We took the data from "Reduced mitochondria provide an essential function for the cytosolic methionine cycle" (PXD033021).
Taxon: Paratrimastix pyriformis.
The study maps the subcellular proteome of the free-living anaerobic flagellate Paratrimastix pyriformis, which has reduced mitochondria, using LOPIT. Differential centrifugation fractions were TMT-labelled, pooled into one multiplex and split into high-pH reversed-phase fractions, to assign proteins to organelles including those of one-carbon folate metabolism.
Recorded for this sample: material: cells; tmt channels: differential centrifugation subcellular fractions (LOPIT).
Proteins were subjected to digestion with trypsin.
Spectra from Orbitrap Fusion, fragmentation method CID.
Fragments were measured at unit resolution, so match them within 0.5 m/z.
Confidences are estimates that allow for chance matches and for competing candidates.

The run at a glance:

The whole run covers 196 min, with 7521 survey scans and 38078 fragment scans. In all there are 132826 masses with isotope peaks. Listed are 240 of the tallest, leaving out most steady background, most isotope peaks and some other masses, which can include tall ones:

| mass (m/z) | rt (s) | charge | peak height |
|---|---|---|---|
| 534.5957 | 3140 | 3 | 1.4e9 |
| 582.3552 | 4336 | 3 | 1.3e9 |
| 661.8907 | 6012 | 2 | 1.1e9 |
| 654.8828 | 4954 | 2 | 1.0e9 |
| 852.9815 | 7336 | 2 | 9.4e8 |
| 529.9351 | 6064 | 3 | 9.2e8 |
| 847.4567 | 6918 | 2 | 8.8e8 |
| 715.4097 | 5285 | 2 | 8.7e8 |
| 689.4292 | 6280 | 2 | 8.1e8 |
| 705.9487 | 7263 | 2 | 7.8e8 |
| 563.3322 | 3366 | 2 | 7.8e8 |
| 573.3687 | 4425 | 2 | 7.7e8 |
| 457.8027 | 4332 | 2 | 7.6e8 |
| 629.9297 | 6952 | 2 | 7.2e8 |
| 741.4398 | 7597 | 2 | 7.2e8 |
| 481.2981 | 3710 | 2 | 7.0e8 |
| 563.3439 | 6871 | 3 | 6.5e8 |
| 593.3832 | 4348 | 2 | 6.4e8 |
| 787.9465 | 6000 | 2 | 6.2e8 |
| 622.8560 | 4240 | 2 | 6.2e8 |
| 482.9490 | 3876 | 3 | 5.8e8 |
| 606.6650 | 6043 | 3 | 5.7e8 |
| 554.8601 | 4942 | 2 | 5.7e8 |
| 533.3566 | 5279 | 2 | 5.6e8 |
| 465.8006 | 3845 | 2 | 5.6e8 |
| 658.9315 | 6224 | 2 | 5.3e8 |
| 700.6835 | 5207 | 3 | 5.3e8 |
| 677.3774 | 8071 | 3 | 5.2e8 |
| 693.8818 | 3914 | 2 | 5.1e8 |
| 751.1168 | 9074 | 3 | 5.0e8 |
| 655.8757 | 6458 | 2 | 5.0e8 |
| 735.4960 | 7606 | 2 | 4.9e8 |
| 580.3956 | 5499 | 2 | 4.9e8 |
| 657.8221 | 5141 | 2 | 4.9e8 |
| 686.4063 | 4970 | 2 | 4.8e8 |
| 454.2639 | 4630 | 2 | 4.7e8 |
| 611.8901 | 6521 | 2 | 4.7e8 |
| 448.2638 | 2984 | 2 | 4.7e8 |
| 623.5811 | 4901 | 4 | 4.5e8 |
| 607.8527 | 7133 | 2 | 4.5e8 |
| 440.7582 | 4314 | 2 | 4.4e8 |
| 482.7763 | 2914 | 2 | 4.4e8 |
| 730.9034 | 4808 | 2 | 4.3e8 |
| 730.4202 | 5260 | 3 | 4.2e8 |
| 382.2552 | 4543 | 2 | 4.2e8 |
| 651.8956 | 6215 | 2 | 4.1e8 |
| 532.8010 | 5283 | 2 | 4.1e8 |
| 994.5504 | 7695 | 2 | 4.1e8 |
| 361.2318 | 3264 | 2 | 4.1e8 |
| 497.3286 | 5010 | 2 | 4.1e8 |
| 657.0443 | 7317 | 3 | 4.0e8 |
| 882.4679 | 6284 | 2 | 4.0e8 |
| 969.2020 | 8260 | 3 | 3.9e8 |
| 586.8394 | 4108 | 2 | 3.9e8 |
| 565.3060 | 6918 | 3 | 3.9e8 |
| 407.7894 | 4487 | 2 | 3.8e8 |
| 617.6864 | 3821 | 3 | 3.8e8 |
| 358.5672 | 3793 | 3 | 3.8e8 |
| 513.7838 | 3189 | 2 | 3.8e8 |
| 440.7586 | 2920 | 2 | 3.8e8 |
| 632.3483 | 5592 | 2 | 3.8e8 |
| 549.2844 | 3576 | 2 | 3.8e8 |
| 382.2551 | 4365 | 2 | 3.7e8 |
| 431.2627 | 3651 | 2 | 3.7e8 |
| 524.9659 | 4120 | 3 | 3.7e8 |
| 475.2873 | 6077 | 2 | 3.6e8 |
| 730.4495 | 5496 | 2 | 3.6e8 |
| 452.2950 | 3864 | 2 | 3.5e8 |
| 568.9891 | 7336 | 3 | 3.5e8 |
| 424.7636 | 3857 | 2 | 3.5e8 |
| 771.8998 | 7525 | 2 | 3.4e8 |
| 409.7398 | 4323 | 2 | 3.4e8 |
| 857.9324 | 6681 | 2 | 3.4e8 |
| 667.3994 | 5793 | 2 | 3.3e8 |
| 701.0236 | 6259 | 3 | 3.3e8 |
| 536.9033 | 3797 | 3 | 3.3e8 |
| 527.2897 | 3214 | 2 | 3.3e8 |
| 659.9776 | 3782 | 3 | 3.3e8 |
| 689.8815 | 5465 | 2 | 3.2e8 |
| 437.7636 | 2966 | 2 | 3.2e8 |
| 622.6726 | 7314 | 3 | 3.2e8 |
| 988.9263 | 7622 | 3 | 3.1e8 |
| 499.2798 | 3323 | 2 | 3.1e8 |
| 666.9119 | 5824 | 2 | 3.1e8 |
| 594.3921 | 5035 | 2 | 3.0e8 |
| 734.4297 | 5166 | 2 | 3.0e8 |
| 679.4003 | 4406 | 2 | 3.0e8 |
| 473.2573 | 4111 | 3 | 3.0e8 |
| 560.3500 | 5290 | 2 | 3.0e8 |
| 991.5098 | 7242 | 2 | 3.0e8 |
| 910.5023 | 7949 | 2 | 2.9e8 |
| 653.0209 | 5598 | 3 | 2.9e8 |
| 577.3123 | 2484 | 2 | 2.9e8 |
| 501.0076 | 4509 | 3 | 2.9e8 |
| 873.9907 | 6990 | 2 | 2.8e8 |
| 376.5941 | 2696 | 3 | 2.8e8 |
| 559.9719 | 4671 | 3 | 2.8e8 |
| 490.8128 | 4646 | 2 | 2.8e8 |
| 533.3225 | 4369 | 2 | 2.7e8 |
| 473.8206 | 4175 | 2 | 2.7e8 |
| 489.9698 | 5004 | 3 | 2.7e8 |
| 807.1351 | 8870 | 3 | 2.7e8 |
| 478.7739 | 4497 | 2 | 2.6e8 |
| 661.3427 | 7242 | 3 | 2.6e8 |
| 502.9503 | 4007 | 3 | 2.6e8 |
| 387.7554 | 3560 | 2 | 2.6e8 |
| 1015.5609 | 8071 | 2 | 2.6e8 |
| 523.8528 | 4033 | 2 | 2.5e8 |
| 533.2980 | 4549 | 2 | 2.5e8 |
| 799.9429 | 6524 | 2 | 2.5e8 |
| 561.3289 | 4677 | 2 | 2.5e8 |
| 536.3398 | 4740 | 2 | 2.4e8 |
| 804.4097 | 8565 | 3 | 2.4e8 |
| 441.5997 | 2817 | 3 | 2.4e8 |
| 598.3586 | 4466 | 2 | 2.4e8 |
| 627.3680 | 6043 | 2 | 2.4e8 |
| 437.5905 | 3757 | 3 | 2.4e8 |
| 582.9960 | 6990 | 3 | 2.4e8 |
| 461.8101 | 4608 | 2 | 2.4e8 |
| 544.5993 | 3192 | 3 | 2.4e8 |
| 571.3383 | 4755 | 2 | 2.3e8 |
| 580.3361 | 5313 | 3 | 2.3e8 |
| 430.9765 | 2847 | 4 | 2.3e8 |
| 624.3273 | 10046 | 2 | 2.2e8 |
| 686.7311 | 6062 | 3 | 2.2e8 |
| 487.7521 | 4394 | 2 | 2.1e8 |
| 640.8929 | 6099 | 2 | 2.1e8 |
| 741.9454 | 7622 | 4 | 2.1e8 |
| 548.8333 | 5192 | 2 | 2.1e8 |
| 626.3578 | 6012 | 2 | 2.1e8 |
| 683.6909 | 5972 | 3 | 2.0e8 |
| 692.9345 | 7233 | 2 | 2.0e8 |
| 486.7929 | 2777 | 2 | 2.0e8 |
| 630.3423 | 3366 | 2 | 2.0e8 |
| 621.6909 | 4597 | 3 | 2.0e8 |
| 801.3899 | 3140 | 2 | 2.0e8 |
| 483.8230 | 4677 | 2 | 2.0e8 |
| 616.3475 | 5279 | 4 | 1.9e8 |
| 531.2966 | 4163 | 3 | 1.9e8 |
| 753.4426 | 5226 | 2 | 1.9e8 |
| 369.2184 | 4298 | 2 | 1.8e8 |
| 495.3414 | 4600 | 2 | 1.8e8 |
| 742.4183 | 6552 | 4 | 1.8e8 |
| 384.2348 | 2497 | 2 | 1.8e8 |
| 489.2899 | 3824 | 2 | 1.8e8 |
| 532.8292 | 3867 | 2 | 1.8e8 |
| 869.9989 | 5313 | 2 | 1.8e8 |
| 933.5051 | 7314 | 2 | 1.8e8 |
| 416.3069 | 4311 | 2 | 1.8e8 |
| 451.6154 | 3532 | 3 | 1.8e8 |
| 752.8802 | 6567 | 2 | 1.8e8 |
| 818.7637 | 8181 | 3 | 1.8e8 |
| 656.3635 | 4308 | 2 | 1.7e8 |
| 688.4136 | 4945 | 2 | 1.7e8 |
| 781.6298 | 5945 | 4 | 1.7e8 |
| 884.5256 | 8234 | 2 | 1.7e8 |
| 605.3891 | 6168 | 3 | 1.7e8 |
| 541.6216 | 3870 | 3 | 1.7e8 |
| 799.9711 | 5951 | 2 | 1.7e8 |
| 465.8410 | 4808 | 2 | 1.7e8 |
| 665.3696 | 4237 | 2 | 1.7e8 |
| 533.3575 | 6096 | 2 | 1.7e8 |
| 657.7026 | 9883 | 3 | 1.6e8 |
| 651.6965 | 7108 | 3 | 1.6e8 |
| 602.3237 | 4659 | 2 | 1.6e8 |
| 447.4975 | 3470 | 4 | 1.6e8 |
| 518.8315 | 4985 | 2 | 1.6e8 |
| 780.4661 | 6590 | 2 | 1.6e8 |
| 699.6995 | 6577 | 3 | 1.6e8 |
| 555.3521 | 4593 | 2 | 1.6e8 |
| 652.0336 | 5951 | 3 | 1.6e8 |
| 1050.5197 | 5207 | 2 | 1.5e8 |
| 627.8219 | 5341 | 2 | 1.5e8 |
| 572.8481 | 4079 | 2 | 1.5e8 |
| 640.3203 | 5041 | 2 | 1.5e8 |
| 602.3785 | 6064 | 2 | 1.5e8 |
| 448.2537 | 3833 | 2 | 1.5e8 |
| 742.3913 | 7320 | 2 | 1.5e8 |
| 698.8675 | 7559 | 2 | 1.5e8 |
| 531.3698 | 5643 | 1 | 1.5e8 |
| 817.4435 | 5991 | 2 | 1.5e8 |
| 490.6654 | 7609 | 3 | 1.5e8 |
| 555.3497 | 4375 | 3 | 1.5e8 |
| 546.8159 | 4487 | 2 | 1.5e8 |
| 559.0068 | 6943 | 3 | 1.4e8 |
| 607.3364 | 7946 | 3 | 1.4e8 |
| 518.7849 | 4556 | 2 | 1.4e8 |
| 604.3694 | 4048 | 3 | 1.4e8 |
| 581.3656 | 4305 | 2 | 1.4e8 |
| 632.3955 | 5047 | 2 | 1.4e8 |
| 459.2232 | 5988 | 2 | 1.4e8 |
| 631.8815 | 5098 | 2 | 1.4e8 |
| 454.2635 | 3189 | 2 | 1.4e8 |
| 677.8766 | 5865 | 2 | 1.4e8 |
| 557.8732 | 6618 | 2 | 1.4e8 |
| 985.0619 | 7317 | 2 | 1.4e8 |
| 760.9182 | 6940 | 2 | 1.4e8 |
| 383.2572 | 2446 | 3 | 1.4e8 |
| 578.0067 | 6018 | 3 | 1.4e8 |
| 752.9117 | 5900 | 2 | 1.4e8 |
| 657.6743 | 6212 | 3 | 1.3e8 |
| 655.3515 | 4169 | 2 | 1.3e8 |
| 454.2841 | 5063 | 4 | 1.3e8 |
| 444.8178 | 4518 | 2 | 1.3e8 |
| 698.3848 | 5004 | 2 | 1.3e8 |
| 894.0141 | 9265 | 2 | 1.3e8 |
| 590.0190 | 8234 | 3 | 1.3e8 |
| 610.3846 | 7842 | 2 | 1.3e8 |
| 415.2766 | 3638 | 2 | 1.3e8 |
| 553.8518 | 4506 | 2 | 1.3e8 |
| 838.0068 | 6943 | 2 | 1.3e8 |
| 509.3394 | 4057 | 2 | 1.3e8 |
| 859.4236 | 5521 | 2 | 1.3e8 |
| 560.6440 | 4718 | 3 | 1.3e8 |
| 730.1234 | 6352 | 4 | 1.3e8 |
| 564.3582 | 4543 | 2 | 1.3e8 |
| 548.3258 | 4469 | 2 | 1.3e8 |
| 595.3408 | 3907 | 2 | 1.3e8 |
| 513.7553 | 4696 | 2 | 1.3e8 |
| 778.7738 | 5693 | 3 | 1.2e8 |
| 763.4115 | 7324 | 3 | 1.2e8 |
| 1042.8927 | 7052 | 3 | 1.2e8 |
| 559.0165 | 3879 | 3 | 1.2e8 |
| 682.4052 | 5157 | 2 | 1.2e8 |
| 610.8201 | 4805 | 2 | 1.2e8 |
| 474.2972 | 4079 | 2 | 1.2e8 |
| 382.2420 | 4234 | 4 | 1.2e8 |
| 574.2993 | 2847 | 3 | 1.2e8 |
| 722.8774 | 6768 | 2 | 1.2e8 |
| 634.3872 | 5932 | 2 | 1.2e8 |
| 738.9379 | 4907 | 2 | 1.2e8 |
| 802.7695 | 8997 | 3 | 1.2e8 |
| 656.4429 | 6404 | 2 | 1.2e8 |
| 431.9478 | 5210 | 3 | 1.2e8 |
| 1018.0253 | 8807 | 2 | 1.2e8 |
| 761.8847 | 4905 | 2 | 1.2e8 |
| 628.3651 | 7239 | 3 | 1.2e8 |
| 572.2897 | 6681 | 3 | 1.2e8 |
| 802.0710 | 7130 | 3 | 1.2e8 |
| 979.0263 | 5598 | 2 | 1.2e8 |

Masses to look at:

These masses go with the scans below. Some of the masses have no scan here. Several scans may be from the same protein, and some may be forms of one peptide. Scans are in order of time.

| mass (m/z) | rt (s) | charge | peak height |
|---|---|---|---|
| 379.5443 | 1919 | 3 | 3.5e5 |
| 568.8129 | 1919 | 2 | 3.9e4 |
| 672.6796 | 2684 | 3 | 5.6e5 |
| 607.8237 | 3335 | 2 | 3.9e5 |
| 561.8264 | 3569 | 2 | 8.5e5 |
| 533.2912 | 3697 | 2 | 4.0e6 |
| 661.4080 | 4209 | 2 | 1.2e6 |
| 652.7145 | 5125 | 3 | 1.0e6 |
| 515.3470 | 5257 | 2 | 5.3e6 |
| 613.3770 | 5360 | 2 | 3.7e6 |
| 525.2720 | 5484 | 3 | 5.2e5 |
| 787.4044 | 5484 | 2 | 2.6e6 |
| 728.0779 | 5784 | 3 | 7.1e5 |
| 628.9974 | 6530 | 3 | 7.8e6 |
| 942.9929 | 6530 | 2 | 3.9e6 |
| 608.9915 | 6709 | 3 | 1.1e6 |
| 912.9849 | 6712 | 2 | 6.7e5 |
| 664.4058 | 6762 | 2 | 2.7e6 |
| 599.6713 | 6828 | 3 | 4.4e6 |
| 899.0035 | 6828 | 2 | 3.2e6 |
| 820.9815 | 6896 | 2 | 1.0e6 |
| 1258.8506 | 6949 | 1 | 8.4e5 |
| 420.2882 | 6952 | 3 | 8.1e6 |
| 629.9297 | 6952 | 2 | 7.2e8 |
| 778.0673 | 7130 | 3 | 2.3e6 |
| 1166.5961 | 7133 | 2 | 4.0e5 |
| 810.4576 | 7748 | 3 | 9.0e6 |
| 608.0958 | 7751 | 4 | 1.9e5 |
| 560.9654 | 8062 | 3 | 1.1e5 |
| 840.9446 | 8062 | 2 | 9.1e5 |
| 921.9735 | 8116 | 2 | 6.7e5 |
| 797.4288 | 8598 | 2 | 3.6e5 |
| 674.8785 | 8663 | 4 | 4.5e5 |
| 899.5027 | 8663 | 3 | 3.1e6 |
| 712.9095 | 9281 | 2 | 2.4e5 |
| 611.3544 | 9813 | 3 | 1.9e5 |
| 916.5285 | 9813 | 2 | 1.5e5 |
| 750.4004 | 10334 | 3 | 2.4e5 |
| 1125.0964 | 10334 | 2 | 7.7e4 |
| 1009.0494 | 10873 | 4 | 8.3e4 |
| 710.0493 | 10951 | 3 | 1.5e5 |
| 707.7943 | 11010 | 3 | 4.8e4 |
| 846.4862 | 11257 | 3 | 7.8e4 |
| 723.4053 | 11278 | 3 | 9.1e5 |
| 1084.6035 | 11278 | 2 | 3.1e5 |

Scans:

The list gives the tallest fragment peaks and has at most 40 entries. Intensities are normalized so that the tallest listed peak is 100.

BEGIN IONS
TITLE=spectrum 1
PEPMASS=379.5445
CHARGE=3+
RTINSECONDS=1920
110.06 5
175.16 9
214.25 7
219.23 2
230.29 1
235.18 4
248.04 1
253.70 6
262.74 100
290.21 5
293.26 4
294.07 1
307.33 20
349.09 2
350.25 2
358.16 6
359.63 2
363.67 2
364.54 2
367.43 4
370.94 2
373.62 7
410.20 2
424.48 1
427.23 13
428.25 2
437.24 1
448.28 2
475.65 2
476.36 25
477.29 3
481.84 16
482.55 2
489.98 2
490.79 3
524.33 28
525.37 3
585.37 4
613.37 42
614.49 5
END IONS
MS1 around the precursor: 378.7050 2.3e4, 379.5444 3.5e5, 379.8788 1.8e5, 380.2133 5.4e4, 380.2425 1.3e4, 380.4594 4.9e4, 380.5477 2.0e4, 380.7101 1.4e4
Best hit: [TMT6plex]-FVHPHDR
Conf.: 0.85
Peak identities:
y1 175.16
y2 290.21
y3 427.23
y3++ 214.25
y4 524.33
y4++ 262.74
b2 476.36
b3 613.37
b3++ 307.33
b6++ 481.84
a3 585.37
immonium H 110.06
y3 isotope 428.25
b2 isotope 477.29
y4 isotope 525.37
b3 isotope 614.49

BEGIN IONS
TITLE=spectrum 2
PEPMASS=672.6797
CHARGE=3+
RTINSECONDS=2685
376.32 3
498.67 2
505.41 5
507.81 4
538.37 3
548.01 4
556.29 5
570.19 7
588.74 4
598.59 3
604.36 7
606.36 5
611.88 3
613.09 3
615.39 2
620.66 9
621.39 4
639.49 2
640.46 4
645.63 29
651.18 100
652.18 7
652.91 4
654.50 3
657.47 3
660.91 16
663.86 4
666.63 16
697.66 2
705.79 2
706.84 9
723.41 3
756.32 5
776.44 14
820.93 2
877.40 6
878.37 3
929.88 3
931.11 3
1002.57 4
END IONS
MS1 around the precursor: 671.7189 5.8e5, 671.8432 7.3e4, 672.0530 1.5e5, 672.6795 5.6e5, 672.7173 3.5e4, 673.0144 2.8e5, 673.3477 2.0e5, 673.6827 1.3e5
Best hit: [TMT6plex]-SM[Oxidation]AAPAGGNHTGDVEK[TMT6plex]
Conf.: 0.99
Peak identities:
y1 376.32
y2 505.41
y3 604.36
y5 776.44
y6 877.40
y11++ 657.47
b4 606.36
b9 1002.57
b11++ 620.66
b13++ 706.84
b15++ 820.93
prec-H2O+++ 666.63
y6 isotope 878.37

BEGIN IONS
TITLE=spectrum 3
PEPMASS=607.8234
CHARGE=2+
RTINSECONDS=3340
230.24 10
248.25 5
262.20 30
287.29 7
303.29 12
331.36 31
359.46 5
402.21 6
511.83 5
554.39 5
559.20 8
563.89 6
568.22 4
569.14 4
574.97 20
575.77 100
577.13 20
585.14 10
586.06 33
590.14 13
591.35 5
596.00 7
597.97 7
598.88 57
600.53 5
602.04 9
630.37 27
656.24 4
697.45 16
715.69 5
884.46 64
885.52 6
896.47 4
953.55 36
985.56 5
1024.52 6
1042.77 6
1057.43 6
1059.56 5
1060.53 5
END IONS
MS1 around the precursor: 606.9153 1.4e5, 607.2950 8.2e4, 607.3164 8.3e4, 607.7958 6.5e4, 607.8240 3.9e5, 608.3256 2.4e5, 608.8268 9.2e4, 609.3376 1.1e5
Best hit: [TMT6plex]-TPMAPPESR
Conf.: 0.55
Peak identities:
y2 262.20
y5 585.14
y6 656.24
y8 884.46
b1 331.36
b3 559.20
b4 630.37
b7 953.55
y5-NH3 568.22
a1 303.29
prec-H2O++ 598.88
y8 isotope 885.52

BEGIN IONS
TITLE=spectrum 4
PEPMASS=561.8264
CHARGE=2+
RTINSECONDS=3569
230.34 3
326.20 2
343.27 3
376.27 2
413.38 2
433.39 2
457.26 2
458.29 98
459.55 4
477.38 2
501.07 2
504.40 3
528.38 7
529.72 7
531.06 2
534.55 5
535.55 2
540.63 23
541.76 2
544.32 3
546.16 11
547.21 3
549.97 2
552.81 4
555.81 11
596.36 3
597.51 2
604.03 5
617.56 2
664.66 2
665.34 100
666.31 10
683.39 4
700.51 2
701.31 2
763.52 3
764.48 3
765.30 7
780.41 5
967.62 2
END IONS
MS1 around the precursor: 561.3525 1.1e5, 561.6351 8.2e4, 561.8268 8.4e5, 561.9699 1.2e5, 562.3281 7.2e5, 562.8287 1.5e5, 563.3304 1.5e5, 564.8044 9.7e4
Best hit: none found

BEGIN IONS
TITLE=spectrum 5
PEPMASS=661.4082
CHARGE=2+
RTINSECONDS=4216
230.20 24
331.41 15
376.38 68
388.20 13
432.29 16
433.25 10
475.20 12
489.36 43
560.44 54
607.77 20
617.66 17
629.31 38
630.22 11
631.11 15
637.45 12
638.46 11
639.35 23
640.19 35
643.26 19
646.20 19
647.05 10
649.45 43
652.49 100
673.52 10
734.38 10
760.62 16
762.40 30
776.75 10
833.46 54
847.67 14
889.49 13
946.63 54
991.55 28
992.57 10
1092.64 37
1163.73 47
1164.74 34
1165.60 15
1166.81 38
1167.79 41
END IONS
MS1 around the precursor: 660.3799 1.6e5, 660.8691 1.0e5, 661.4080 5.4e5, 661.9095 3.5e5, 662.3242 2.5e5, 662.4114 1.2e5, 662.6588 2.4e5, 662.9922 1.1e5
Best hit: [TMT6plex]-TGSSSIAIK[TMT6plex]
Conf.: 0.99
Peak identities:
y1 376.38
y2 489.36
y3 560.44
y4 673.52
y5 760.62
y6 847.67
y8 991.55
b1 331.41
b2 388.20
b3 475.20
b5 649.45
b6 762.40
b7 833.46
b8 946.63
prec-H2O++ 652.49
y8 isotope 992.57

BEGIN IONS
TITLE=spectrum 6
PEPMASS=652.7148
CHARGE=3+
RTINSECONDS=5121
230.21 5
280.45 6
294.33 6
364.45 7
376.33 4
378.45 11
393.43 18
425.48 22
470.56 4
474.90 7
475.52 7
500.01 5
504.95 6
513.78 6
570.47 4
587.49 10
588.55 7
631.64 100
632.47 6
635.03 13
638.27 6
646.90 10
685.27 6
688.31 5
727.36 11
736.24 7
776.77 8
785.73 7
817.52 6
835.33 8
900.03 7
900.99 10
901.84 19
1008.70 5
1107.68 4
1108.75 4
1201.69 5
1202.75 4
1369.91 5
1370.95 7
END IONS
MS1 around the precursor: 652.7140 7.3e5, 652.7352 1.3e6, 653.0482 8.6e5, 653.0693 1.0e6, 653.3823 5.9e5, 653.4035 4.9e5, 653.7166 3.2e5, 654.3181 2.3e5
Best hit: [TMT6plex]-K[TMT6plex]M[Oxidation]DVPYC[Carbamidomethyl]IVK[TMT6plex]
Conf.: 0.99
Peak identities:
y1 376.33
y2 475.52
y6 1008.70
y6++ 504.95
y7 1107.68
y9 1369.91
b1 587.49
b1++ 294.33
b3++ 425.48
b4++ 474.90
y3-H2O 570.47
prec-H2O+++ 646.90

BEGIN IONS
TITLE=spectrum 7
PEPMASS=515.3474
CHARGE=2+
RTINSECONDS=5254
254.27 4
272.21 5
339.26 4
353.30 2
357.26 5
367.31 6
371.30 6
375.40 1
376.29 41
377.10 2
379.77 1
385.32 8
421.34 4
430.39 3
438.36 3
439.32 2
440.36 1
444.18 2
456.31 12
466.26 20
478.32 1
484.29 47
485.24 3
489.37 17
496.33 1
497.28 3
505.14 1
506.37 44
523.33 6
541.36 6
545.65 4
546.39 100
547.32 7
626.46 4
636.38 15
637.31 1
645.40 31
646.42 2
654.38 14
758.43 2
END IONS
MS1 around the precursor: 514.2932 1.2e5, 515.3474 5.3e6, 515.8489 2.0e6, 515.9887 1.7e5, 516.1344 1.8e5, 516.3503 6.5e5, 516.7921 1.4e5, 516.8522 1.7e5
Best hit: LGTLVGLK[TMT6plex]
Conf.: 0.99
Peak identities:
y1 376.29
y2 489.37
y3 546.39
y4 645.40
y6++ 430.39
b3 272.21
b4 385.32
b5 484.29
b6 541.36
b7 654.38
b3-H2O 254.27
b4-H2O 367.31
b5-H2O 466.26
b6-H2O 523.33
b7-H2O 636.38
a4 357.26
a5 456.31
a7 626.46
prec-H2O++ 506.37
y1 isotope 377.10
b5 isotope 485.24
y3 isotope 547.32
b7-H2O isotope 637.31
y4 isotope 646.42

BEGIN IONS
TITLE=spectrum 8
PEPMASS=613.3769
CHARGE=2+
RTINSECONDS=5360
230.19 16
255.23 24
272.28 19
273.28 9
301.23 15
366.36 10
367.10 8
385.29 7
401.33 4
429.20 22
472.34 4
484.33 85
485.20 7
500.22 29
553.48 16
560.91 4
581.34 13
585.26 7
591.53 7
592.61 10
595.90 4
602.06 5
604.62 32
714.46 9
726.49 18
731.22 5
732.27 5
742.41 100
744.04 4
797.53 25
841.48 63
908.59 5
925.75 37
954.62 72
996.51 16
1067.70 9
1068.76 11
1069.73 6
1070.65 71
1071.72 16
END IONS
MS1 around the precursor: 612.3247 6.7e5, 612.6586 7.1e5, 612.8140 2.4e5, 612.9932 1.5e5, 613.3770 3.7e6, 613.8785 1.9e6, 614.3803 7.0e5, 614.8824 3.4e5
Best hit: [TMT6plex]-AQAELVPLR
Conf.: 0.85
Alternative assignments: [TMT6plex]-AQAELVLPR, probability 0.10
Two adjacent residues could be the other way round.
Peak identities (first sequence):
y3 385.29
y4 484.33
y6 726.49
y7 797.53
y8 925.75
b1 301.23
b2 429.20
b3 500.22
b5 742.41
b6 841.48
y8-NH3 908.59
a2 401.33
a3 472.34
a5 714.46
prec-H2O++ 604.62
y4 isotope 485.20

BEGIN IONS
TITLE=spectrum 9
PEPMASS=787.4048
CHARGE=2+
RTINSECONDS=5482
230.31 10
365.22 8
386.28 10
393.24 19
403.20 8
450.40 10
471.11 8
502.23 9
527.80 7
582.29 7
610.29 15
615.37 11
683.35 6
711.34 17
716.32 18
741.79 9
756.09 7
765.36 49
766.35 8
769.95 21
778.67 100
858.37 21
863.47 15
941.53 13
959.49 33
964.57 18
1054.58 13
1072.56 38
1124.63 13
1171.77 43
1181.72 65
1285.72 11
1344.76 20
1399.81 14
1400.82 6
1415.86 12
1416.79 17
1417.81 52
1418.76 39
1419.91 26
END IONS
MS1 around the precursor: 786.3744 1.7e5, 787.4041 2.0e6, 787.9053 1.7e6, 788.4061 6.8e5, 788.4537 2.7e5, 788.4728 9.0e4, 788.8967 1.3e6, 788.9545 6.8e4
Best hit: [TMT6plex]-YGC[Carbamidomethyl]TFTLVNNR
Conf.: 0.99
Peak identities:
y3 403.20
y4 502.23
y5 615.37
y6 716.32
y7 863.47
y8 964.57
y9 1124.63
y10 1181.72
b1 393.24
b2 450.40
b3 610.29
b4 711.34
b5 858.37
b6 959.49
b7 1072.56
b8 1171.77
b9 1285.72
b10 1399.81
y3-NH3 386.28
b6-H2O 941.53
b7-H2O 1054.58
a1 365.22
a3 582.29
a4 683.35
prec-H2O++ 778.67
b10 isotope 1400.82

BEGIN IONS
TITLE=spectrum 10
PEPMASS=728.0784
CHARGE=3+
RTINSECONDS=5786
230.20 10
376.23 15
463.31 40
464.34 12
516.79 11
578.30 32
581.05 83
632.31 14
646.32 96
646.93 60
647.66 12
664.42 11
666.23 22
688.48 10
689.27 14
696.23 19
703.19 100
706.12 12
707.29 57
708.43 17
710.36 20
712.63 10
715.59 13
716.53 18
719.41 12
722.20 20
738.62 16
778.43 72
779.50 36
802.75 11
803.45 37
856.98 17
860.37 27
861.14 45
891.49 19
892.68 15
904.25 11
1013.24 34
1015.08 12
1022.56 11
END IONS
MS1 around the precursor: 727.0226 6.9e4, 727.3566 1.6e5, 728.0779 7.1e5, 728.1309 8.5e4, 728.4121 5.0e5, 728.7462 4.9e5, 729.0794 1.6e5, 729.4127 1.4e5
Best hit: [TMT6plex]-K[TMT6plex]MGGLSQMIAEDSK[TMT6plex]
Conf.: 0.99
Peak identities:
y1 376.23
y2 463.31
y3 578.30
y4 707.29
y5 778.43
y6 891.49
y7 1022.56
b6++ 516.79
b7++ 581.05
b8++ 646.32
b9++ 703.19
b10++ 738.62
b11++ 803.45
b12++ 860.37
b13++ 904.25
y4-H2O 689.27
prec-H2O+++ 722.20
y2 isotope 464.34
y4 isotope 708.43
y5 isotope 779.50

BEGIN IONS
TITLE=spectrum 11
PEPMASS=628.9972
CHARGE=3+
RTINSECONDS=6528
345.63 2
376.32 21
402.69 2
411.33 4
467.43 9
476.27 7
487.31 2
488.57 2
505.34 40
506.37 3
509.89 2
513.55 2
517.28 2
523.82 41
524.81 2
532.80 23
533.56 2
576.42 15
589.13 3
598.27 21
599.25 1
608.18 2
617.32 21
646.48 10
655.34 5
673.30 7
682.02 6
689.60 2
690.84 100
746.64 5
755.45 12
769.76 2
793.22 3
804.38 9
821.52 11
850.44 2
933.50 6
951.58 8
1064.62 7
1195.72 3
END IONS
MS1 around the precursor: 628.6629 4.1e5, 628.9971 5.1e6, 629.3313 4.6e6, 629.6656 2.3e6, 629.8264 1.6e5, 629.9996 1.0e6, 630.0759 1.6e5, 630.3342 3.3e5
Best hit: [TMT6plex]-DTAEFGTLMNAEK[TMT6plex]
Conf.: 0.99
Peak identities:
y1 376.32
y2 505.34
y3 576.42
y5 821.52
y5++ 411.33
b4 646.48
b6 850.44
b7 951.58
b7++ 476.27
b8 1064.62
b8++ 532.80
b9 1195.72
b9++ 598.27
b10++ 655.34
b11++ 690.84
b12++ 755.45
y2-H2O 487.31
y4-NH3 673.30
y5-NH3 804.38
b7-H2O 933.50
b7-H2O++ 467.43
b8-H2O++ 523.82
b11-H2O++ 682.02
b12-H2O++ 746.64
y2 isotope 506.37

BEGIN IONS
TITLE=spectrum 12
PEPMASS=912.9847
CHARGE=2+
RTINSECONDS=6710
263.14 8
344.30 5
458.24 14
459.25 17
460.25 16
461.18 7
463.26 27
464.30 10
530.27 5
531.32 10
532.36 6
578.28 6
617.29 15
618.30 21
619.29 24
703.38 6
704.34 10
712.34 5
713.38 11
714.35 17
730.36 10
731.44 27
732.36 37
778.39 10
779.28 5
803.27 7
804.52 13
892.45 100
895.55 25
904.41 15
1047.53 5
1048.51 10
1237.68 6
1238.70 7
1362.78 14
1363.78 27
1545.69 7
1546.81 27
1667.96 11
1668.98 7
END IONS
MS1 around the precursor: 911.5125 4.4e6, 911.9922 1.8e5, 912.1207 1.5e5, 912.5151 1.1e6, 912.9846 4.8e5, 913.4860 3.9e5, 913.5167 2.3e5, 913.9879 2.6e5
Against scan 10, this peptide measures about 357.26 Da lighter. The peaks in common include scan 10's y2, y3 and y5.
Best hit: [TMT6plex]-MGGLSQMIAEDSK[TMT6plex]
Conf.: 0.99
Peak identities:
y2 463.26
y3 578.28
y5 778.39
y9 1237.68
y9++ 619.29
y11++ 704.34
b6 803.27
b8 1047.53
b11 1362.78
b3-NH3 458.24
y2 isotope 464.30
y5 isotope 779.28

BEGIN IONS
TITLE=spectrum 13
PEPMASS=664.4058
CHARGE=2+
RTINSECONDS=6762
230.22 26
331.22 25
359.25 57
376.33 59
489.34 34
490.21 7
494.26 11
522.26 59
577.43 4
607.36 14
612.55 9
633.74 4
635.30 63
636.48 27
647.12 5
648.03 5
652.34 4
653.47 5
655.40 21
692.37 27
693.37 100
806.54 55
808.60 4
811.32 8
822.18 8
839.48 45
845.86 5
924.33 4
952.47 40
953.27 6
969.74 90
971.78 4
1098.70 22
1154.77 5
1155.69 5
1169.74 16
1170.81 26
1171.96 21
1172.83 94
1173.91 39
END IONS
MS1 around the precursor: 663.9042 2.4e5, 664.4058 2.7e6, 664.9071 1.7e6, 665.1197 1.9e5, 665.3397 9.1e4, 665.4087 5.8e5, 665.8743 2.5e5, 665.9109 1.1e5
Best hit: [TMT6plex]-EYLGFIK[TMT6plex]
Conf.: 0.99
Peak identities:
y1 376.33
y2 489.34
y4 693.37
y5 806.54
y6 969.74
b1 359.25
b2 522.26
b3 635.30
b4 692.37
b5 839.48
b6 952.47
a1 331.22
a2 494.26
a3 607.36
prec-H2O++ 655.40
y2 isotope 490.21
b6 isotope 953.27

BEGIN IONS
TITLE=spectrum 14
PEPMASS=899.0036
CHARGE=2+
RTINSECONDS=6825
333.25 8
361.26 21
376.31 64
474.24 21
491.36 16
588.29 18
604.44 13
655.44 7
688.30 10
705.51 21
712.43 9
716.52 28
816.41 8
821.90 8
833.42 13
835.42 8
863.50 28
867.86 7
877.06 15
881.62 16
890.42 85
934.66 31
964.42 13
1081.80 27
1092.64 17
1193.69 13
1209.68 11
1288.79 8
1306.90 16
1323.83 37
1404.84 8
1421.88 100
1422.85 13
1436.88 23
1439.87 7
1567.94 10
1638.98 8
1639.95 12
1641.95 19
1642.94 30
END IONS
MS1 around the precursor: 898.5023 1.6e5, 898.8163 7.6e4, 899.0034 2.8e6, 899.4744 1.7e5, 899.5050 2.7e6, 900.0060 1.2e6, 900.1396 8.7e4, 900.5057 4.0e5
Best hit: [TMT6plex]-MINQFTQTLDK[TMT6plex]
Conf.: 0.99
Peak identities:
y1 376.31
y2 491.36
y3 604.44
y4 705.51
y5 833.42
y6 934.66
y7 1081.80
y8 1209.68
y9 1323.83
y10 1436.88
b1 361.26
b3 588.29
b4 716.52
b5 863.50
b6 964.42
b7 1092.64
b8 1193.69
b9 1306.90
b10 1421.88
y5-NH3 816.41
b9-H2O 1288.79
b10-NH3 1404.84
a1 333.25
a5 835.42
b2 or y2-NH3 474.24
a4 or y4-NH3 688.30
prec-H2O++ 890.42
b10 isotope 1422.85

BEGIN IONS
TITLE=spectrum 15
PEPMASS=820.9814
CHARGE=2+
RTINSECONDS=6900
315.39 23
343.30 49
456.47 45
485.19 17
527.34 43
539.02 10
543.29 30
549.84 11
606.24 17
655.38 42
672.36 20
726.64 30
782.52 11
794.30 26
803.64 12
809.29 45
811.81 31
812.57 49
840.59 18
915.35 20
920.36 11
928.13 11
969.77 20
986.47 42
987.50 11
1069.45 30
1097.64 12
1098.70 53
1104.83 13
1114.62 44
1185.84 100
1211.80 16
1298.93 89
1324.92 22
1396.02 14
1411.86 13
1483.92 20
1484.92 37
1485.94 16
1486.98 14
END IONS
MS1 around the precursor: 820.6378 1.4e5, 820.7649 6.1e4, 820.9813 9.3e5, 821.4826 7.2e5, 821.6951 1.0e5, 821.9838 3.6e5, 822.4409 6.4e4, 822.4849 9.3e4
Best hit: [TMT6plex]-LLAQANEELLAAR
Conf.: 0.99
Peak identities:
y5 543.29
y6 672.36
y8 915.35
y9 986.47
y10 1114.62
y11 1185.84
y12 1298.93
b1 343.30
b2 456.47
b3 527.34
b4 655.38
b5 726.64
b6 840.59
b7 969.77
b8 1098.70
b9 1211.80
b10 1324.92
b11 1396.02
y10-NH3 1097.64
a1 315.39
prec-H2O++ 811.81
y9 isotope 987.50

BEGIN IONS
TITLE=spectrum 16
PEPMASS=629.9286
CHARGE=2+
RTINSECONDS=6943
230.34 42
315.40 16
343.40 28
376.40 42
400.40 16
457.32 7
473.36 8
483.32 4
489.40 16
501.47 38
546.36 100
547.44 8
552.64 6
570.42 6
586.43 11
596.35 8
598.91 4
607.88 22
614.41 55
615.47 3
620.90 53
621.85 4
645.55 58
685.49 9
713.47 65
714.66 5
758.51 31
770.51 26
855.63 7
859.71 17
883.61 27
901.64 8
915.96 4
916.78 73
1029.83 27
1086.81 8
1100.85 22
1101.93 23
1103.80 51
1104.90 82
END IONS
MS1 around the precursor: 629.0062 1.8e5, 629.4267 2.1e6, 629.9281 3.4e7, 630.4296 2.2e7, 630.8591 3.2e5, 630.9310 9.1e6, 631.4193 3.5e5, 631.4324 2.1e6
Relative to scan 7, this peptide measures about 229.16 Da heavier. Shared peaks include that scan's y1, y2, y3 and y4. Shifted by that mass: scan 7's b3 to 501.47, b4 to 614.41, b5 to 713.47, b6 to 770.51, b7 to 883.61.
Best hit: [TMT6plex]-LGTLVGLK[TMT6plex]
Conf.: 0.99
Peak identities:
y1 376.40
y2 489.40
y3 546.36
y4 645.55
y5 758.51
y6 859.71
y7 916.78
b1 343.40
b2 400.40
b3 501.47
b4 614.41
b5 713.47
b6 770.51
b7 883.61
b3-H2O 483.32
b4-H2O 596.35
a1 315.40
a3 473.36
a4 586.43
a5 685.49
a7 855.63
prec-H2O++ 620.90
y3 isotope 547.44
b4 isotope 615.47
b5 isotope 714.66

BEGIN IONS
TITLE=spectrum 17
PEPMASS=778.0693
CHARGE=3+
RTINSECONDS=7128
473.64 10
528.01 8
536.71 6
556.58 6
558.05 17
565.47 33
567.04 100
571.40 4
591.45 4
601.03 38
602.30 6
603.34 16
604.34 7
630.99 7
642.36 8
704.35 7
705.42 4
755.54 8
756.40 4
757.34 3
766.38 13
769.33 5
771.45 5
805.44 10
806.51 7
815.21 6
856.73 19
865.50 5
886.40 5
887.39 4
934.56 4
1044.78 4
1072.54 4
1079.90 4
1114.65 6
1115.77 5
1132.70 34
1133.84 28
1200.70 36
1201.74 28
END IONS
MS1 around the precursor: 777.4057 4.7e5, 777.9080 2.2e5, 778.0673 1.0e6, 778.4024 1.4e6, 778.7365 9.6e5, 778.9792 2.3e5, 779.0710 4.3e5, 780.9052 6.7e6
Best hit: [TMT6plex]-VELAEDGEGAPTETTPFLAR
Conf.: 0.99
Peak identities:
y5 603.34
y6 704.35
y7 805.44
y8 934.56
y10 1132.70
y10++ 567.04
y11++ 602.30
y12++ 630.99
b3 571.40
b4 642.36
b5 771.45
b6 886.40
b8 1072.54
b9++ 565.47
b10 1200.70
b10++ 601.03
b15++ 865.50
y10-H2O++ 558.05
b13-H2O++ 755.54
y5 isotope 604.34
y6 isotope 705.42
y7 isotope 806.51
y10 isotope 1133.84
b10 isotope 1201.74

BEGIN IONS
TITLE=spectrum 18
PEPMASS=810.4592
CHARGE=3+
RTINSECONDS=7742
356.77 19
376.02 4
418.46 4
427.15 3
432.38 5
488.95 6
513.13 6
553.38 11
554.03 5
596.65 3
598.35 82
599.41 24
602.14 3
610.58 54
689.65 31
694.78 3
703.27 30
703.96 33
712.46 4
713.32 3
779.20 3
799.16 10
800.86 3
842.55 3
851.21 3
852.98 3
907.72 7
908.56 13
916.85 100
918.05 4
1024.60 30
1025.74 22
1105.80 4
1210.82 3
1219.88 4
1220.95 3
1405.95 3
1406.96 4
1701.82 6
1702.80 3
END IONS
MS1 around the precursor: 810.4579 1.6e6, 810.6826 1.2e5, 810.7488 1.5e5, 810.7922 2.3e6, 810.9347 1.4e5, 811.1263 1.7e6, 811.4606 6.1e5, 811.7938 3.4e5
Best hit: [TMT6plex]-K[TMT6plex]YILENWPDVDPNVLR
Conf.: 0.99
Peak identities:
y5 598.35
y9 1024.60
y9++ 513.13
y10 1210.82
b2++ 376.02
b3++ 432.38
b4++ 488.95
b5 1105.80
b5++ 553.38
b6 1219.88
b6++ 610.58
b7 1405.95
b7++ 703.27
b11++ 916.85
b11-H2O++ 907.72
y5 isotope 599.41
y9 isotope 1025.74
b6 isotope 1220.95
b7 isotope 1406.96

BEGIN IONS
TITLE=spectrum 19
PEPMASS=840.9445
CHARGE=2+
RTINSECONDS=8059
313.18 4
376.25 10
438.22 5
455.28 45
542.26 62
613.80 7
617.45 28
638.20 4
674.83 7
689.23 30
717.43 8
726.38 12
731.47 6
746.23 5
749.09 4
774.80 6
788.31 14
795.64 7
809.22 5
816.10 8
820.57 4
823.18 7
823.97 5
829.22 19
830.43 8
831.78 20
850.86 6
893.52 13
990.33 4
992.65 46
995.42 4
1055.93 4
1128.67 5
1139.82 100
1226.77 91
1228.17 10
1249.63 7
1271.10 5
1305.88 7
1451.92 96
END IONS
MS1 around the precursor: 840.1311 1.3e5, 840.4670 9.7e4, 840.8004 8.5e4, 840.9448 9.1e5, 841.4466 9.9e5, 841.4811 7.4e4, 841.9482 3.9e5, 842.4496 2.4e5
Best hit: [TMT6plex]-TLTNSFVFSPQPN
Conf.: 0.99
Peak identities:
y4 455.28
y5 542.26
y6 689.23
y7 788.31
b6 893.52
b7 992.65
b8 1139.82
b9 1226.77
b11 1451.92
y4-NH3 438.22
b10-H2O 1305.88
prec-H2O++ 831.78

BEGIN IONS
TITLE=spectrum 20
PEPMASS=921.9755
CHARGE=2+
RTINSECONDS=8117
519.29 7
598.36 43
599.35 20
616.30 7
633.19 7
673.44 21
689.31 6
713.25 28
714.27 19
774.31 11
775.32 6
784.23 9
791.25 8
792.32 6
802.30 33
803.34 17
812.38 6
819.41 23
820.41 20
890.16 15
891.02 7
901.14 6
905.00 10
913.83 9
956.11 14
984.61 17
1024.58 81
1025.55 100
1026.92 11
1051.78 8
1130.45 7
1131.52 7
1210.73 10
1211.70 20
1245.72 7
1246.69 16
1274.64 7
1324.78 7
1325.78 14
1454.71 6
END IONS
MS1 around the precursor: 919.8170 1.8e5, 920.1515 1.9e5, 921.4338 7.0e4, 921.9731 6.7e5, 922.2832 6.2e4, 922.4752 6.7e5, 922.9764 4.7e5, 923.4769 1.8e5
Relative to scan 18, the neutral mass is about 586.42 Da lighter. Shared peaks include that scan's y5, y9 and y10. Moved by the same mass: that scan's b5 to 519.29 (b4 here), b6 to 633.19 (b5 here), b7 to 819.41 (b6 here).
Best hit: YILENWPDVDPNVLR
Conf.: 0.99
Peak identities:
y5 598.36
y7 812.38
y9 1024.58
y10 1210.73
y13++ 784.23
b4 519.29
b5 633.19
b6 819.41
b9 1130.45
b10 1245.72
b5-NH3 616.30
b6-NH3 802.30
y5 isotope 599.35
b6-NH3 isotope 803.34

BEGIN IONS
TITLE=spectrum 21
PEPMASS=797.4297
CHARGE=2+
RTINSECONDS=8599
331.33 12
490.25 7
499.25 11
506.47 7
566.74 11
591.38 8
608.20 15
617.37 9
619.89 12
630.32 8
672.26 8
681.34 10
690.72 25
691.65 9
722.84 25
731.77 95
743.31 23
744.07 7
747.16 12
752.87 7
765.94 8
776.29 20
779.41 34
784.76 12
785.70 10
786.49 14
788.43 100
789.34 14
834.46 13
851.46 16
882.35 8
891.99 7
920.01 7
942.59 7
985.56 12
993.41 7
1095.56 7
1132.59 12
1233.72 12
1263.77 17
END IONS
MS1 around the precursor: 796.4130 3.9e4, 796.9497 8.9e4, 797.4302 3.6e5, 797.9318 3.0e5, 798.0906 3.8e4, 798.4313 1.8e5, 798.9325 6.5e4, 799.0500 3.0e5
Best hit: [TMT6plex]-TPAMINQFTQTL
Conf.: 0.99
Peak identities:
y7 851.46
y9 1095.56
y11 1263.77
b1 331.33
b3 499.25
b4 630.32
b5 743.31
b7 985.56
b8 1132.59
b9 1233.72
y5-H2O 591.38
y7-NH3 834.46
prec-H2O++ 788.43

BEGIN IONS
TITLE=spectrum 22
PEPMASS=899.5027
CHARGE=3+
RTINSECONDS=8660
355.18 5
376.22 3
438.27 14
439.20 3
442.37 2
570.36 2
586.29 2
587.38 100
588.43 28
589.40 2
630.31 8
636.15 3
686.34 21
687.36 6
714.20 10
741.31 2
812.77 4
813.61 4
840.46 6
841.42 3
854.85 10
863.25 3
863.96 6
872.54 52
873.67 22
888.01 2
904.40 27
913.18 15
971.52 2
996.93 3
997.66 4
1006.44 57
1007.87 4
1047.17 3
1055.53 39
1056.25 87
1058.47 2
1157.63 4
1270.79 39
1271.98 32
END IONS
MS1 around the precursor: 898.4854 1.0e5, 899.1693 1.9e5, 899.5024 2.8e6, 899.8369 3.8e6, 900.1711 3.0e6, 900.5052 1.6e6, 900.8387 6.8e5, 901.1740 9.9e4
Best hit: [TMT6plex]-VISTPLSDDLPQETVWVPNK[TMT6plex]
Conf.: 0.99
Peak identities:
y1 376.22
y3 587.38
y4 686.34
y5 872.54
y6 971.52
y10++ 714.20
b2 442.37
b4 630.31
b6 840.46
b9 1157.63
b10 1270.79
b10++ 636.15
b15++ 913.18
b16++ 1006.44
b17++ 1055.53
y3-NH3 570.36
b16-H2O++ 996.93
b14-H2O++ or b14-NH3++ 854.85
b15-H2O++ or b15-NH3++ 904.40
y3 isotope 588.43
y4 isotope 687.36
b6 isotope 841.42
y5 isotope 873.67
b10 isotope 1271.98

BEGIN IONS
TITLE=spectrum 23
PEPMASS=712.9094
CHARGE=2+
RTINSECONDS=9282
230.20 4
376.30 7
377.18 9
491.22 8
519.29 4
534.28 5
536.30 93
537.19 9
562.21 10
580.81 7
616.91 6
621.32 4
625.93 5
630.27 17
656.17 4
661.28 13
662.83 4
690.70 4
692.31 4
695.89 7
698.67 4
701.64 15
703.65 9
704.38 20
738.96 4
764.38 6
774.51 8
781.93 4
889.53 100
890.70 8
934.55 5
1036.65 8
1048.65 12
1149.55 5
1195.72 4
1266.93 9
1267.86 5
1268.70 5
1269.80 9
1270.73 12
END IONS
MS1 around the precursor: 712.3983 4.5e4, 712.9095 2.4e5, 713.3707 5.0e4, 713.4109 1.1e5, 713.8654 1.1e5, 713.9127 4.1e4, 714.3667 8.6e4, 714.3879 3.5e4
Best hit: [TMT6plex]-FNAVLDFLTR
Conf.: 0.99
Peak identities:
y4 536.30
y6 764.38
y8 934.55
y9 1048.65
b1 377.18
b2 491.22
b3 562.21
b4 661.28
b5 774.51
b6 889.53
b7 1036.65
b8 1149.55
y4-NH3 519.29
a3 534.28
prec-H2O++ 703.65
y4 isotope 537.19
b6 isotope 890.70

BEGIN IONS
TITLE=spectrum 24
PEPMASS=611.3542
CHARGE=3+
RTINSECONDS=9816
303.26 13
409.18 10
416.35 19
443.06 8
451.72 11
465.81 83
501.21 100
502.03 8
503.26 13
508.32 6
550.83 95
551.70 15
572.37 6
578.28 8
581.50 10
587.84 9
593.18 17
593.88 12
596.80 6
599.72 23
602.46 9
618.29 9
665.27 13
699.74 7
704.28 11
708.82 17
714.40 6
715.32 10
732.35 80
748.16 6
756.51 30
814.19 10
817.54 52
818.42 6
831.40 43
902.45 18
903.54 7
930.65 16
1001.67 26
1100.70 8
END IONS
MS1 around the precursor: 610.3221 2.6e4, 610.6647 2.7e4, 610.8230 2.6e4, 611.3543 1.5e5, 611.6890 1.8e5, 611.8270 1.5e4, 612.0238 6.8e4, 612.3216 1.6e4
Best hit: [TMT6plex]-VLFDLLAVNDSLQR
Conf.: 0.99
Peak identities:
y2 303.26
y4 503.26
y5 618.29
y6 732.35
y7 831.40
y8 902.45
y8++ 451.72
y9++ 508.32
b4 704.28
b5 817.54
b6 930.65
b6++ 465.81
b7 1001.67
b7++ 501.21
b8 1100.70
b8++ 550.83
b10++ 665.27
b11++ 708.82
y6-H2O 714.40
y6-NH3 715.32
b3-NH3 572.37
b12-H2O++ 756.51
y3 or y7++ 416.35
b5 isotope 818.42
y8 isotope 903.54

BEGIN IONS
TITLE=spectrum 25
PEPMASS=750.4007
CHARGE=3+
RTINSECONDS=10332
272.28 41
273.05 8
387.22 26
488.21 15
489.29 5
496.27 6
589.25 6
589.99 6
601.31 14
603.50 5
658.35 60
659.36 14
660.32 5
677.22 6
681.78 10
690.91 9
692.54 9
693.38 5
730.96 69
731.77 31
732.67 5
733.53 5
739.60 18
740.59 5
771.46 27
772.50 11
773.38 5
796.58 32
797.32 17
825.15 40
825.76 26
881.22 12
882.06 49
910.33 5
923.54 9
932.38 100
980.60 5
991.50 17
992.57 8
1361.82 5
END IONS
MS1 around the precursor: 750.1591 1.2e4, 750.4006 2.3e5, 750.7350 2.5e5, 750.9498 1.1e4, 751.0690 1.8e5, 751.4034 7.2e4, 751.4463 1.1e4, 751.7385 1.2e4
Best hit: [TMT6plex]-LFTTPAMWDSVLGITDPR
Conf.: 0.99
Peak identities:
y2 272.28
y3 387.22
y4 488.21
y5 601.31
y6 658.35
y7 771.46
y13++ 730.96
b4 692.54
b7 991.50
b7++ 496.27
b12++ 796.58
b13++ 825.15
b15++ 932.38
b10-H2O 1361.82
b16-H2O++ 980.60
b10-H2O++ or b10-NH3++ 681.78
y4 isotope 489.29
y6 isotope 659.36
b4 isotope 693.38
y7 isotope 772.50
b7 isotope 992.57

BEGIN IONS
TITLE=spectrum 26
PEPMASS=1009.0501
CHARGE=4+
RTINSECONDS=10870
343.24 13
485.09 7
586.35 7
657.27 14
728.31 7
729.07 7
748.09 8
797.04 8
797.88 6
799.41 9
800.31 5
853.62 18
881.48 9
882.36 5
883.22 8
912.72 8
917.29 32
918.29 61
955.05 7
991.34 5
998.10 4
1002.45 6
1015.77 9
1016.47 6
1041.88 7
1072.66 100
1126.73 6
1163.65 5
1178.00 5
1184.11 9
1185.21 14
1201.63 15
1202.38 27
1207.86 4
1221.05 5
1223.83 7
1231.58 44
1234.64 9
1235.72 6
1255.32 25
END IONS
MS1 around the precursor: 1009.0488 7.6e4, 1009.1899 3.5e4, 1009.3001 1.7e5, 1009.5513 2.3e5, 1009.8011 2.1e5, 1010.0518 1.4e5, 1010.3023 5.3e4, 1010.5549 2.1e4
Best hit: no peptide assigned

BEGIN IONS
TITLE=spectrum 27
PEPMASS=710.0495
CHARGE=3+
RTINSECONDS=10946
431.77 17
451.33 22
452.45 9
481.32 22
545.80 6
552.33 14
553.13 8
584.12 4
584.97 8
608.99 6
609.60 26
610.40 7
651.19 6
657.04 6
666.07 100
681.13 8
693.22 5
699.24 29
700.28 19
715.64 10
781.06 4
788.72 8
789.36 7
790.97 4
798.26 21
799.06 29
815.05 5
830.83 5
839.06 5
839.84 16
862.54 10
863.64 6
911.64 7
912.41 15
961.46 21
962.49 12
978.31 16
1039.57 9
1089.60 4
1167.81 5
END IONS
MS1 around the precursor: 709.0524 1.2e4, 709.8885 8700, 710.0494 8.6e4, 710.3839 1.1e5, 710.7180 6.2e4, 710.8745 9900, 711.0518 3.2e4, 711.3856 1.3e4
Best hit: [TMT6plex]-DVMTDAVQQLVFTYLR
Conf.: 0.99
Peak identities:
y3 451.33
y4 552.33
y5 699.24
y6 798.26
y7 911.64
y8 1039.57
y9 1167.81
b6 862.54
b6++ 431.77
b7 961.46
b7++ 481.32
b8 1089.60
b9++ 609.60
b10++ 666.07
b11++ 715.64
b13++ 839.84
b10-H2O++ 657.04
b6 isotope 863.64
b7 isotope 962.49

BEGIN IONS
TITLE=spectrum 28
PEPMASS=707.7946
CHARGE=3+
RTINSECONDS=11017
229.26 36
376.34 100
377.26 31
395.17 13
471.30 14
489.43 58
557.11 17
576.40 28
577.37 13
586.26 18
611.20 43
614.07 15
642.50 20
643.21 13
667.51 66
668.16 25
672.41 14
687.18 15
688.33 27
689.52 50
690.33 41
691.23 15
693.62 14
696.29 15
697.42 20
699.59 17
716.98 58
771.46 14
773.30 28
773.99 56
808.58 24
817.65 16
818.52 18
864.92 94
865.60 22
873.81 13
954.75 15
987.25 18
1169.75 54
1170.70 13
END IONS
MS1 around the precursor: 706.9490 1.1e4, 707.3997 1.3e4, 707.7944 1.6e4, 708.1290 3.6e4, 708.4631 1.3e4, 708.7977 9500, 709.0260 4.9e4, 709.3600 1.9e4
Best hit: [TMT6plex]-ALTLPLDPGLLVISLK[TMT6plex]
Conf.: 0.90
Peak identities:
y1 376.34
y2 489.43
y3 576.40
y4 689.52
y10++ 642.50
b10++ 611.20
b11++ 667.51
b12++ 716.98
b13++ 773.99
b15++ 873.81
y2-H2O 471.30
y4-NH3 672.41
y5-NH3 771.46
b15-H2O++ 864.92
y1 isotope 377.26
y3 isotope 577.37

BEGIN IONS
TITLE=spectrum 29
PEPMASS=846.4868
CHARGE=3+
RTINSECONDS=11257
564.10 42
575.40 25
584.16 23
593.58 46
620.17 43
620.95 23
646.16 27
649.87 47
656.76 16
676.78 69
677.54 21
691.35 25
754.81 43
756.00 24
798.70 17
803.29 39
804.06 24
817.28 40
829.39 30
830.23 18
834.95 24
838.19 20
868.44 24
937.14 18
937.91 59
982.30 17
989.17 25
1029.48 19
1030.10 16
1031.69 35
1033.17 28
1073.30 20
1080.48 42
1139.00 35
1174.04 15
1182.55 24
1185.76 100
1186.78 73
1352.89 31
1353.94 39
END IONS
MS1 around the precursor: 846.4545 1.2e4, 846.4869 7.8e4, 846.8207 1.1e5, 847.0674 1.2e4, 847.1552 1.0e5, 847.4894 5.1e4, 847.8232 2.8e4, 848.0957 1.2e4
Best hit: [TMT6plex]-VPTEFPEPLLPVETLATLVSR
Conf.: 0.90
Peak identities:
y5 575.40
y6 646.16
y11 1185.76
y11++ 593.58
y12++ 649.87
y14++ 754.81
y16++ 868.44
b5 803.29
b7 1029.48
b10 1352.89
b10++ 676.78
b16++ 982.30
b19++ 1139.00
b20++ 1182.55
y11 isotope 1186.78

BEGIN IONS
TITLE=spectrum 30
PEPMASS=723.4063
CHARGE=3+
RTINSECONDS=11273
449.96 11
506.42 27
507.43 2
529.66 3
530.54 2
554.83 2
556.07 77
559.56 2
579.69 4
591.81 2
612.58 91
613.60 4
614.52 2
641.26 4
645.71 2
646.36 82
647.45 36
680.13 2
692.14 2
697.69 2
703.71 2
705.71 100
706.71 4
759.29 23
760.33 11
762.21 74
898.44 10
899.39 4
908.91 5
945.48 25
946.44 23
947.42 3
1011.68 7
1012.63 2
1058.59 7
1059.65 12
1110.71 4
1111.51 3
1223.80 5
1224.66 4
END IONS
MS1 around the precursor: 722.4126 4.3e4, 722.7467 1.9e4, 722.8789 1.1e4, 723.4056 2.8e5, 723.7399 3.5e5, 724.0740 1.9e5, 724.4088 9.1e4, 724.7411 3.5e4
Best hit: [TMT6plex]-DVDPIELVIWLPTLC[Carbamidomethyl]R
Conf.: 0.90
Peak identities:
y5 646.36
y6 759.29
y7 945.48
y8 1058.59
y8++ 529.66
y9++ 579.69
b6 898.44
b6++ 449.96
b7 1011.68
b7++ 506.42
b8 1110.71
b8++ 556.07
b9 1223.80
b9++ 612.58
b10++ 705.71
b11++ 762.21
y5 isotope 647.45
y6 isotope 760.33
b6 isotope 899.39
b7 isotope 1012.63
b9 isotope 1224.66

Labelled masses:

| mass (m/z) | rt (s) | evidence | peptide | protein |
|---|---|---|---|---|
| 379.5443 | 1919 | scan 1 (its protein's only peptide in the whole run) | [TMT6plex]-FVHPHDR | Glutathione synthase (A0ABQ8UEV4) (rests on one peptide) |
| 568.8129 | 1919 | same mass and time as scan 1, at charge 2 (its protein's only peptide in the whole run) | [TMT6plex]-FVHPHDR | Glutathione synthase (A0ABQ8UEV4) (rests on one peptide) |
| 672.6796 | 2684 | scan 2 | [TMT6plex]-SM[Oxidation]AAPAGGNHTGDVEK[TMT6plex] | Uncharacterized protein (A0ABQ8UGT9) |
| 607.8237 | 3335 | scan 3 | [TMT6plex]-TPMAPPESR (uncertain) | Myb-like domain-containing protein (A0ABQ8UVJ3), if the peptide is right |
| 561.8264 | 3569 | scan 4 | no label | - |
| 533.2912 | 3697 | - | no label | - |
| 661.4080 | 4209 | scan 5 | [TMT6plex]-TGSSSIAIK[TMT6plex] | Histone H1/5 (A0ABQ8UA44) |
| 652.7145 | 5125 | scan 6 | [TMT6plex]-K[TMT6plex]M[Oxidation]DVPYC[Carbamidomethyl]IVK[TMT6plex] | 60S ribosomal protein L7a (Q3SAE0) |
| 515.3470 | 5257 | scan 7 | LGTLVGLK[TMT6plex] | 60S ribosomal protein L7a (Q3SAE0) |
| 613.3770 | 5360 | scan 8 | [TMT6plex]-AQAELVPLR | Nucleoprotein TPR (A0ABQ8UKC9) |
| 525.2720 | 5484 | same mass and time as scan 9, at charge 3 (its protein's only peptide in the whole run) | [TMT6plex]-YGC[Carbamidomethyl]TFTLVNNR | Kelch repeat protein (A0ABQ8U7T7) (rests on one peptide) |
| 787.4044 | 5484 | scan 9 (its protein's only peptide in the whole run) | [TMT6plex]-YGC[Carbamidomethyl]TFTLVNNR | Kelch repeat protein (A0ABQ8U7T7) (rests on one peptide) |
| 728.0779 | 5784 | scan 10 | [TMT6plex]-K[TMT6plex]MGGLSQMIAEDSK[TMT6plex] | Uncharacterized protein (A0ABQ8UGT9) |
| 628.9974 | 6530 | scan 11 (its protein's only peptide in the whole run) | [TMT6plex]-DTAEFGTLMNAEK[TMT6plex] | Glycine cleavage system H protein (B0F467) (rests on one peptide) |
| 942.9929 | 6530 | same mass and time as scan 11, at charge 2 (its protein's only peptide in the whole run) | [TMT6plex]-DTAEFGTLMNAEK[TMT6plex] | Glycine cleavage system H protein (B0F467) (rests on one peptide) |
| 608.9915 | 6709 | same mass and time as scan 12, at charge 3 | [TMT6plex]-MGGLSQMIAEDSK[TMT6plex] | Uncharacterized protein (A0ABQ8UGT9) |
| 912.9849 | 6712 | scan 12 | [TMT6plex]-MGGLSQMIAEDSK[TMT6plex] | Uncharacterized protein (A0ABQ8UGT9) |
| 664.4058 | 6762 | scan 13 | [TMT6plex]-EYLGFIK[TMT6plex] | Vacuolar protein 14 C-terminal Fig4-binding domain-containing protein (A0ABQ8UDT2) |
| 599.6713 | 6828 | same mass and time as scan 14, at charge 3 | [TMT6plex]-MINQFTQTLDK[TMT6plex] | 60S ribosomal protein L7a (Q3SAE0) |
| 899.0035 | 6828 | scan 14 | [TMT6plex]-MINQFTQTLDK[TMT6plex] | 60S ribosomal protein L7a (Q3SAE0) |
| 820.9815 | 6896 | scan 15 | [TMT6plex]-LLAQANEELLAAR | Nucleoprotein TPR (A0ABQ8UKC9) |
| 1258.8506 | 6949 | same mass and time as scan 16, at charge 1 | [TMT6plex]-LGTLVGLK[TMT6plex] | 60S ribosomal protein L7a (Q3SAE0) |
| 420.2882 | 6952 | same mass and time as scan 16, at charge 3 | [TMT6plex]-LGTLVGLK[TMT6plex] | 60S ribosomal protein L7a (Q3SAE0) |
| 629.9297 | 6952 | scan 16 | [TMT6plex]-LGTLVGLK[TMT6plex] | 60S ribosomal protein L7a (Q3SAE0) |
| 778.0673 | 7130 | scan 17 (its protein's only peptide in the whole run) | [TMT6plex]-VELAEDGEGAPTETTPFLAR | Sphingolipid transporter (A0ABQ8UJC6) (rests on one peptide) |
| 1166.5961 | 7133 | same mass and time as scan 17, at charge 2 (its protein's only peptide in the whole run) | [TMT6plex]-VELAEDGEGAPTETTPFLAR | Sphingolipid transporter (A0ABQ8UJC6) (rests on one peptide) |
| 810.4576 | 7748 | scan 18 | [TMT6plex]-K[TMT6plex]YILENWPDVDPNVLR | Histone H1/5 (A0ABQ8UA44) |
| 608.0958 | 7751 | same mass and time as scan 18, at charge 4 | [TMT6plex]-K[TMT6plex]YILENWPDVDPNVLR | Histone H1/5 (A0ABQ8UA44) |
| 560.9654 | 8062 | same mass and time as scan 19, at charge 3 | [TMT6plex]-TLTNSFVFSPQPN | Vacuolar protein 14 C-terminal Fig4-binding domain-containing protein (A0ABQ8UDT2) |
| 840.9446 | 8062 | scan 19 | [TMT6plex]-TLTNSFVFSPQPN | Vacuolar protein 14 C-terminal Fig4-binding domain-containing protein (A0ABQ8UDT2) |
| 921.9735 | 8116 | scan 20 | YILENWPDVDPNVLR | Histone H1/5 (A0ABQ8UA44) |
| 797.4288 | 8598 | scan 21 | [TMT6plex]-TPAMINQFTQTL | 60S ribosomal protein L7a (Q3SAE0) |
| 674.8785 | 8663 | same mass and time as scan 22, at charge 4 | [TMT6plex]-VISTPLSDDLPQETVWVPNK[TMT6plex] | Uncharacterized protein (A0ABQ8UAE2) |
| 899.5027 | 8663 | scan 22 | [TMT6plex]-VISTPLSDDLPQETVWVPNK[TMT6plex] | Uncharacterized protein (A0ABQ8UAE2) |
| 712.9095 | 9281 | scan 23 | [TMT6plex]-FNAVLDFLTR | Myb-like domain-containing protein (A0ABQ8UVJ3) |
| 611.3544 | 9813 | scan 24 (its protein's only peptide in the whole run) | [TMT6plex]-VLFDLLAVNDSLQR | Uncharacterized protein (A0ABQ8UU24) (rests on one peptide) |
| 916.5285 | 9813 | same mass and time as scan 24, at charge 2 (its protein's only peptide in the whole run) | [TMT6plex]-VLFDLLAVNDSLQR | Uncharacterized protein (A0ABQ8UU24) (rests on one peptide) |
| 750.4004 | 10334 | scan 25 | [TMT6plex]-LFTTPAMWDSVLGITDPR | Myb-like domain-containing protein (A0ABQ8UVJ3) |
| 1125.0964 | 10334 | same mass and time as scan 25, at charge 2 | [TMT6plex]-LFTTPAMWDSVLGITDPR | Myb-like domain-containing protein (A0ABQ8UVJ3) |
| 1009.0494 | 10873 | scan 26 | no label | - |
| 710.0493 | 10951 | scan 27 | [TMT6plex]-DVMTDAVQQLVFTYLR | Uncharacterized protein (A0ABQ8UQA8) |
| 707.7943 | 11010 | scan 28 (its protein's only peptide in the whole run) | [TMT6plex]-ALTLPLDPGLLVISLK[TMT6plex] | Ubiquitin-like domain-containing protein (A0ABQ8UFH4) (rests on one peptide) |
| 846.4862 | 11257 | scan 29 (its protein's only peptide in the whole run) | [TMT6plex]-VPTEFPEPLLPVETLATLVSR | Uncharacterized protein (A0ABQ8UV56) (rests on one peptide) |
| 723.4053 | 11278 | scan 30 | [TMT6plex]-DVDPIELVIWLPTLC[Carbamidomethyl]R | 60S ribosomal protein L7a (Q3SAE0) |
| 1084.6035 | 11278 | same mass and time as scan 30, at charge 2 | [TMT6plex]-DVDPIELVIWLPTLC[Carbamidomethyl]R | 60S ribosomal protein L7a (Q3SAE0) |

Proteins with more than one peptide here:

- Scans 2, 10 and 12: 3 peptides of Uncharacterized protein (PAPYR_8117, A0ABQ8UGT9). These scans cover residues 316-331 and 522-535 of its 574 residues.
- Scans 5, 18 and 20: 3 peptides of Histone H1/5 (PAPYR_8707, A0ABQ8UA44). These scans cover residues 70-94 of its 260 residues.
- Scans 6, 7, 14, 16, 21 and 30: 5 peptides of 60S ribosomal protein L7a (PAPYR_7921, Q3SAE0). These scans cover residues 76-89, 160-185 and 190-197 of its 267 residues.
- Scans 8 and 15: 2 peptides of Nucleoprotein TPR (PAPYR_4421, A0ABQ8UKC9). These scans cover residues 758-770 and 1392-1400 of its 2478 residues.
- Scans 13 and 19: 2 peptides of Vacuolar protein 14 C-terminal Fig4-binding domain-containing protein (PAPYR_10180, A0ABQ8UDT2). These scans cover residues 52-64 and 292-298 of its 1070 residues.
- Scans 23 and 25: 2 peptides of Myb-like domain-containing protein (PAPYR_1903, A0ABQ8UVJ3). These scans cover residues 269-286 and 1213-1222 of its 2915 residues. Scan 3 may belong here too.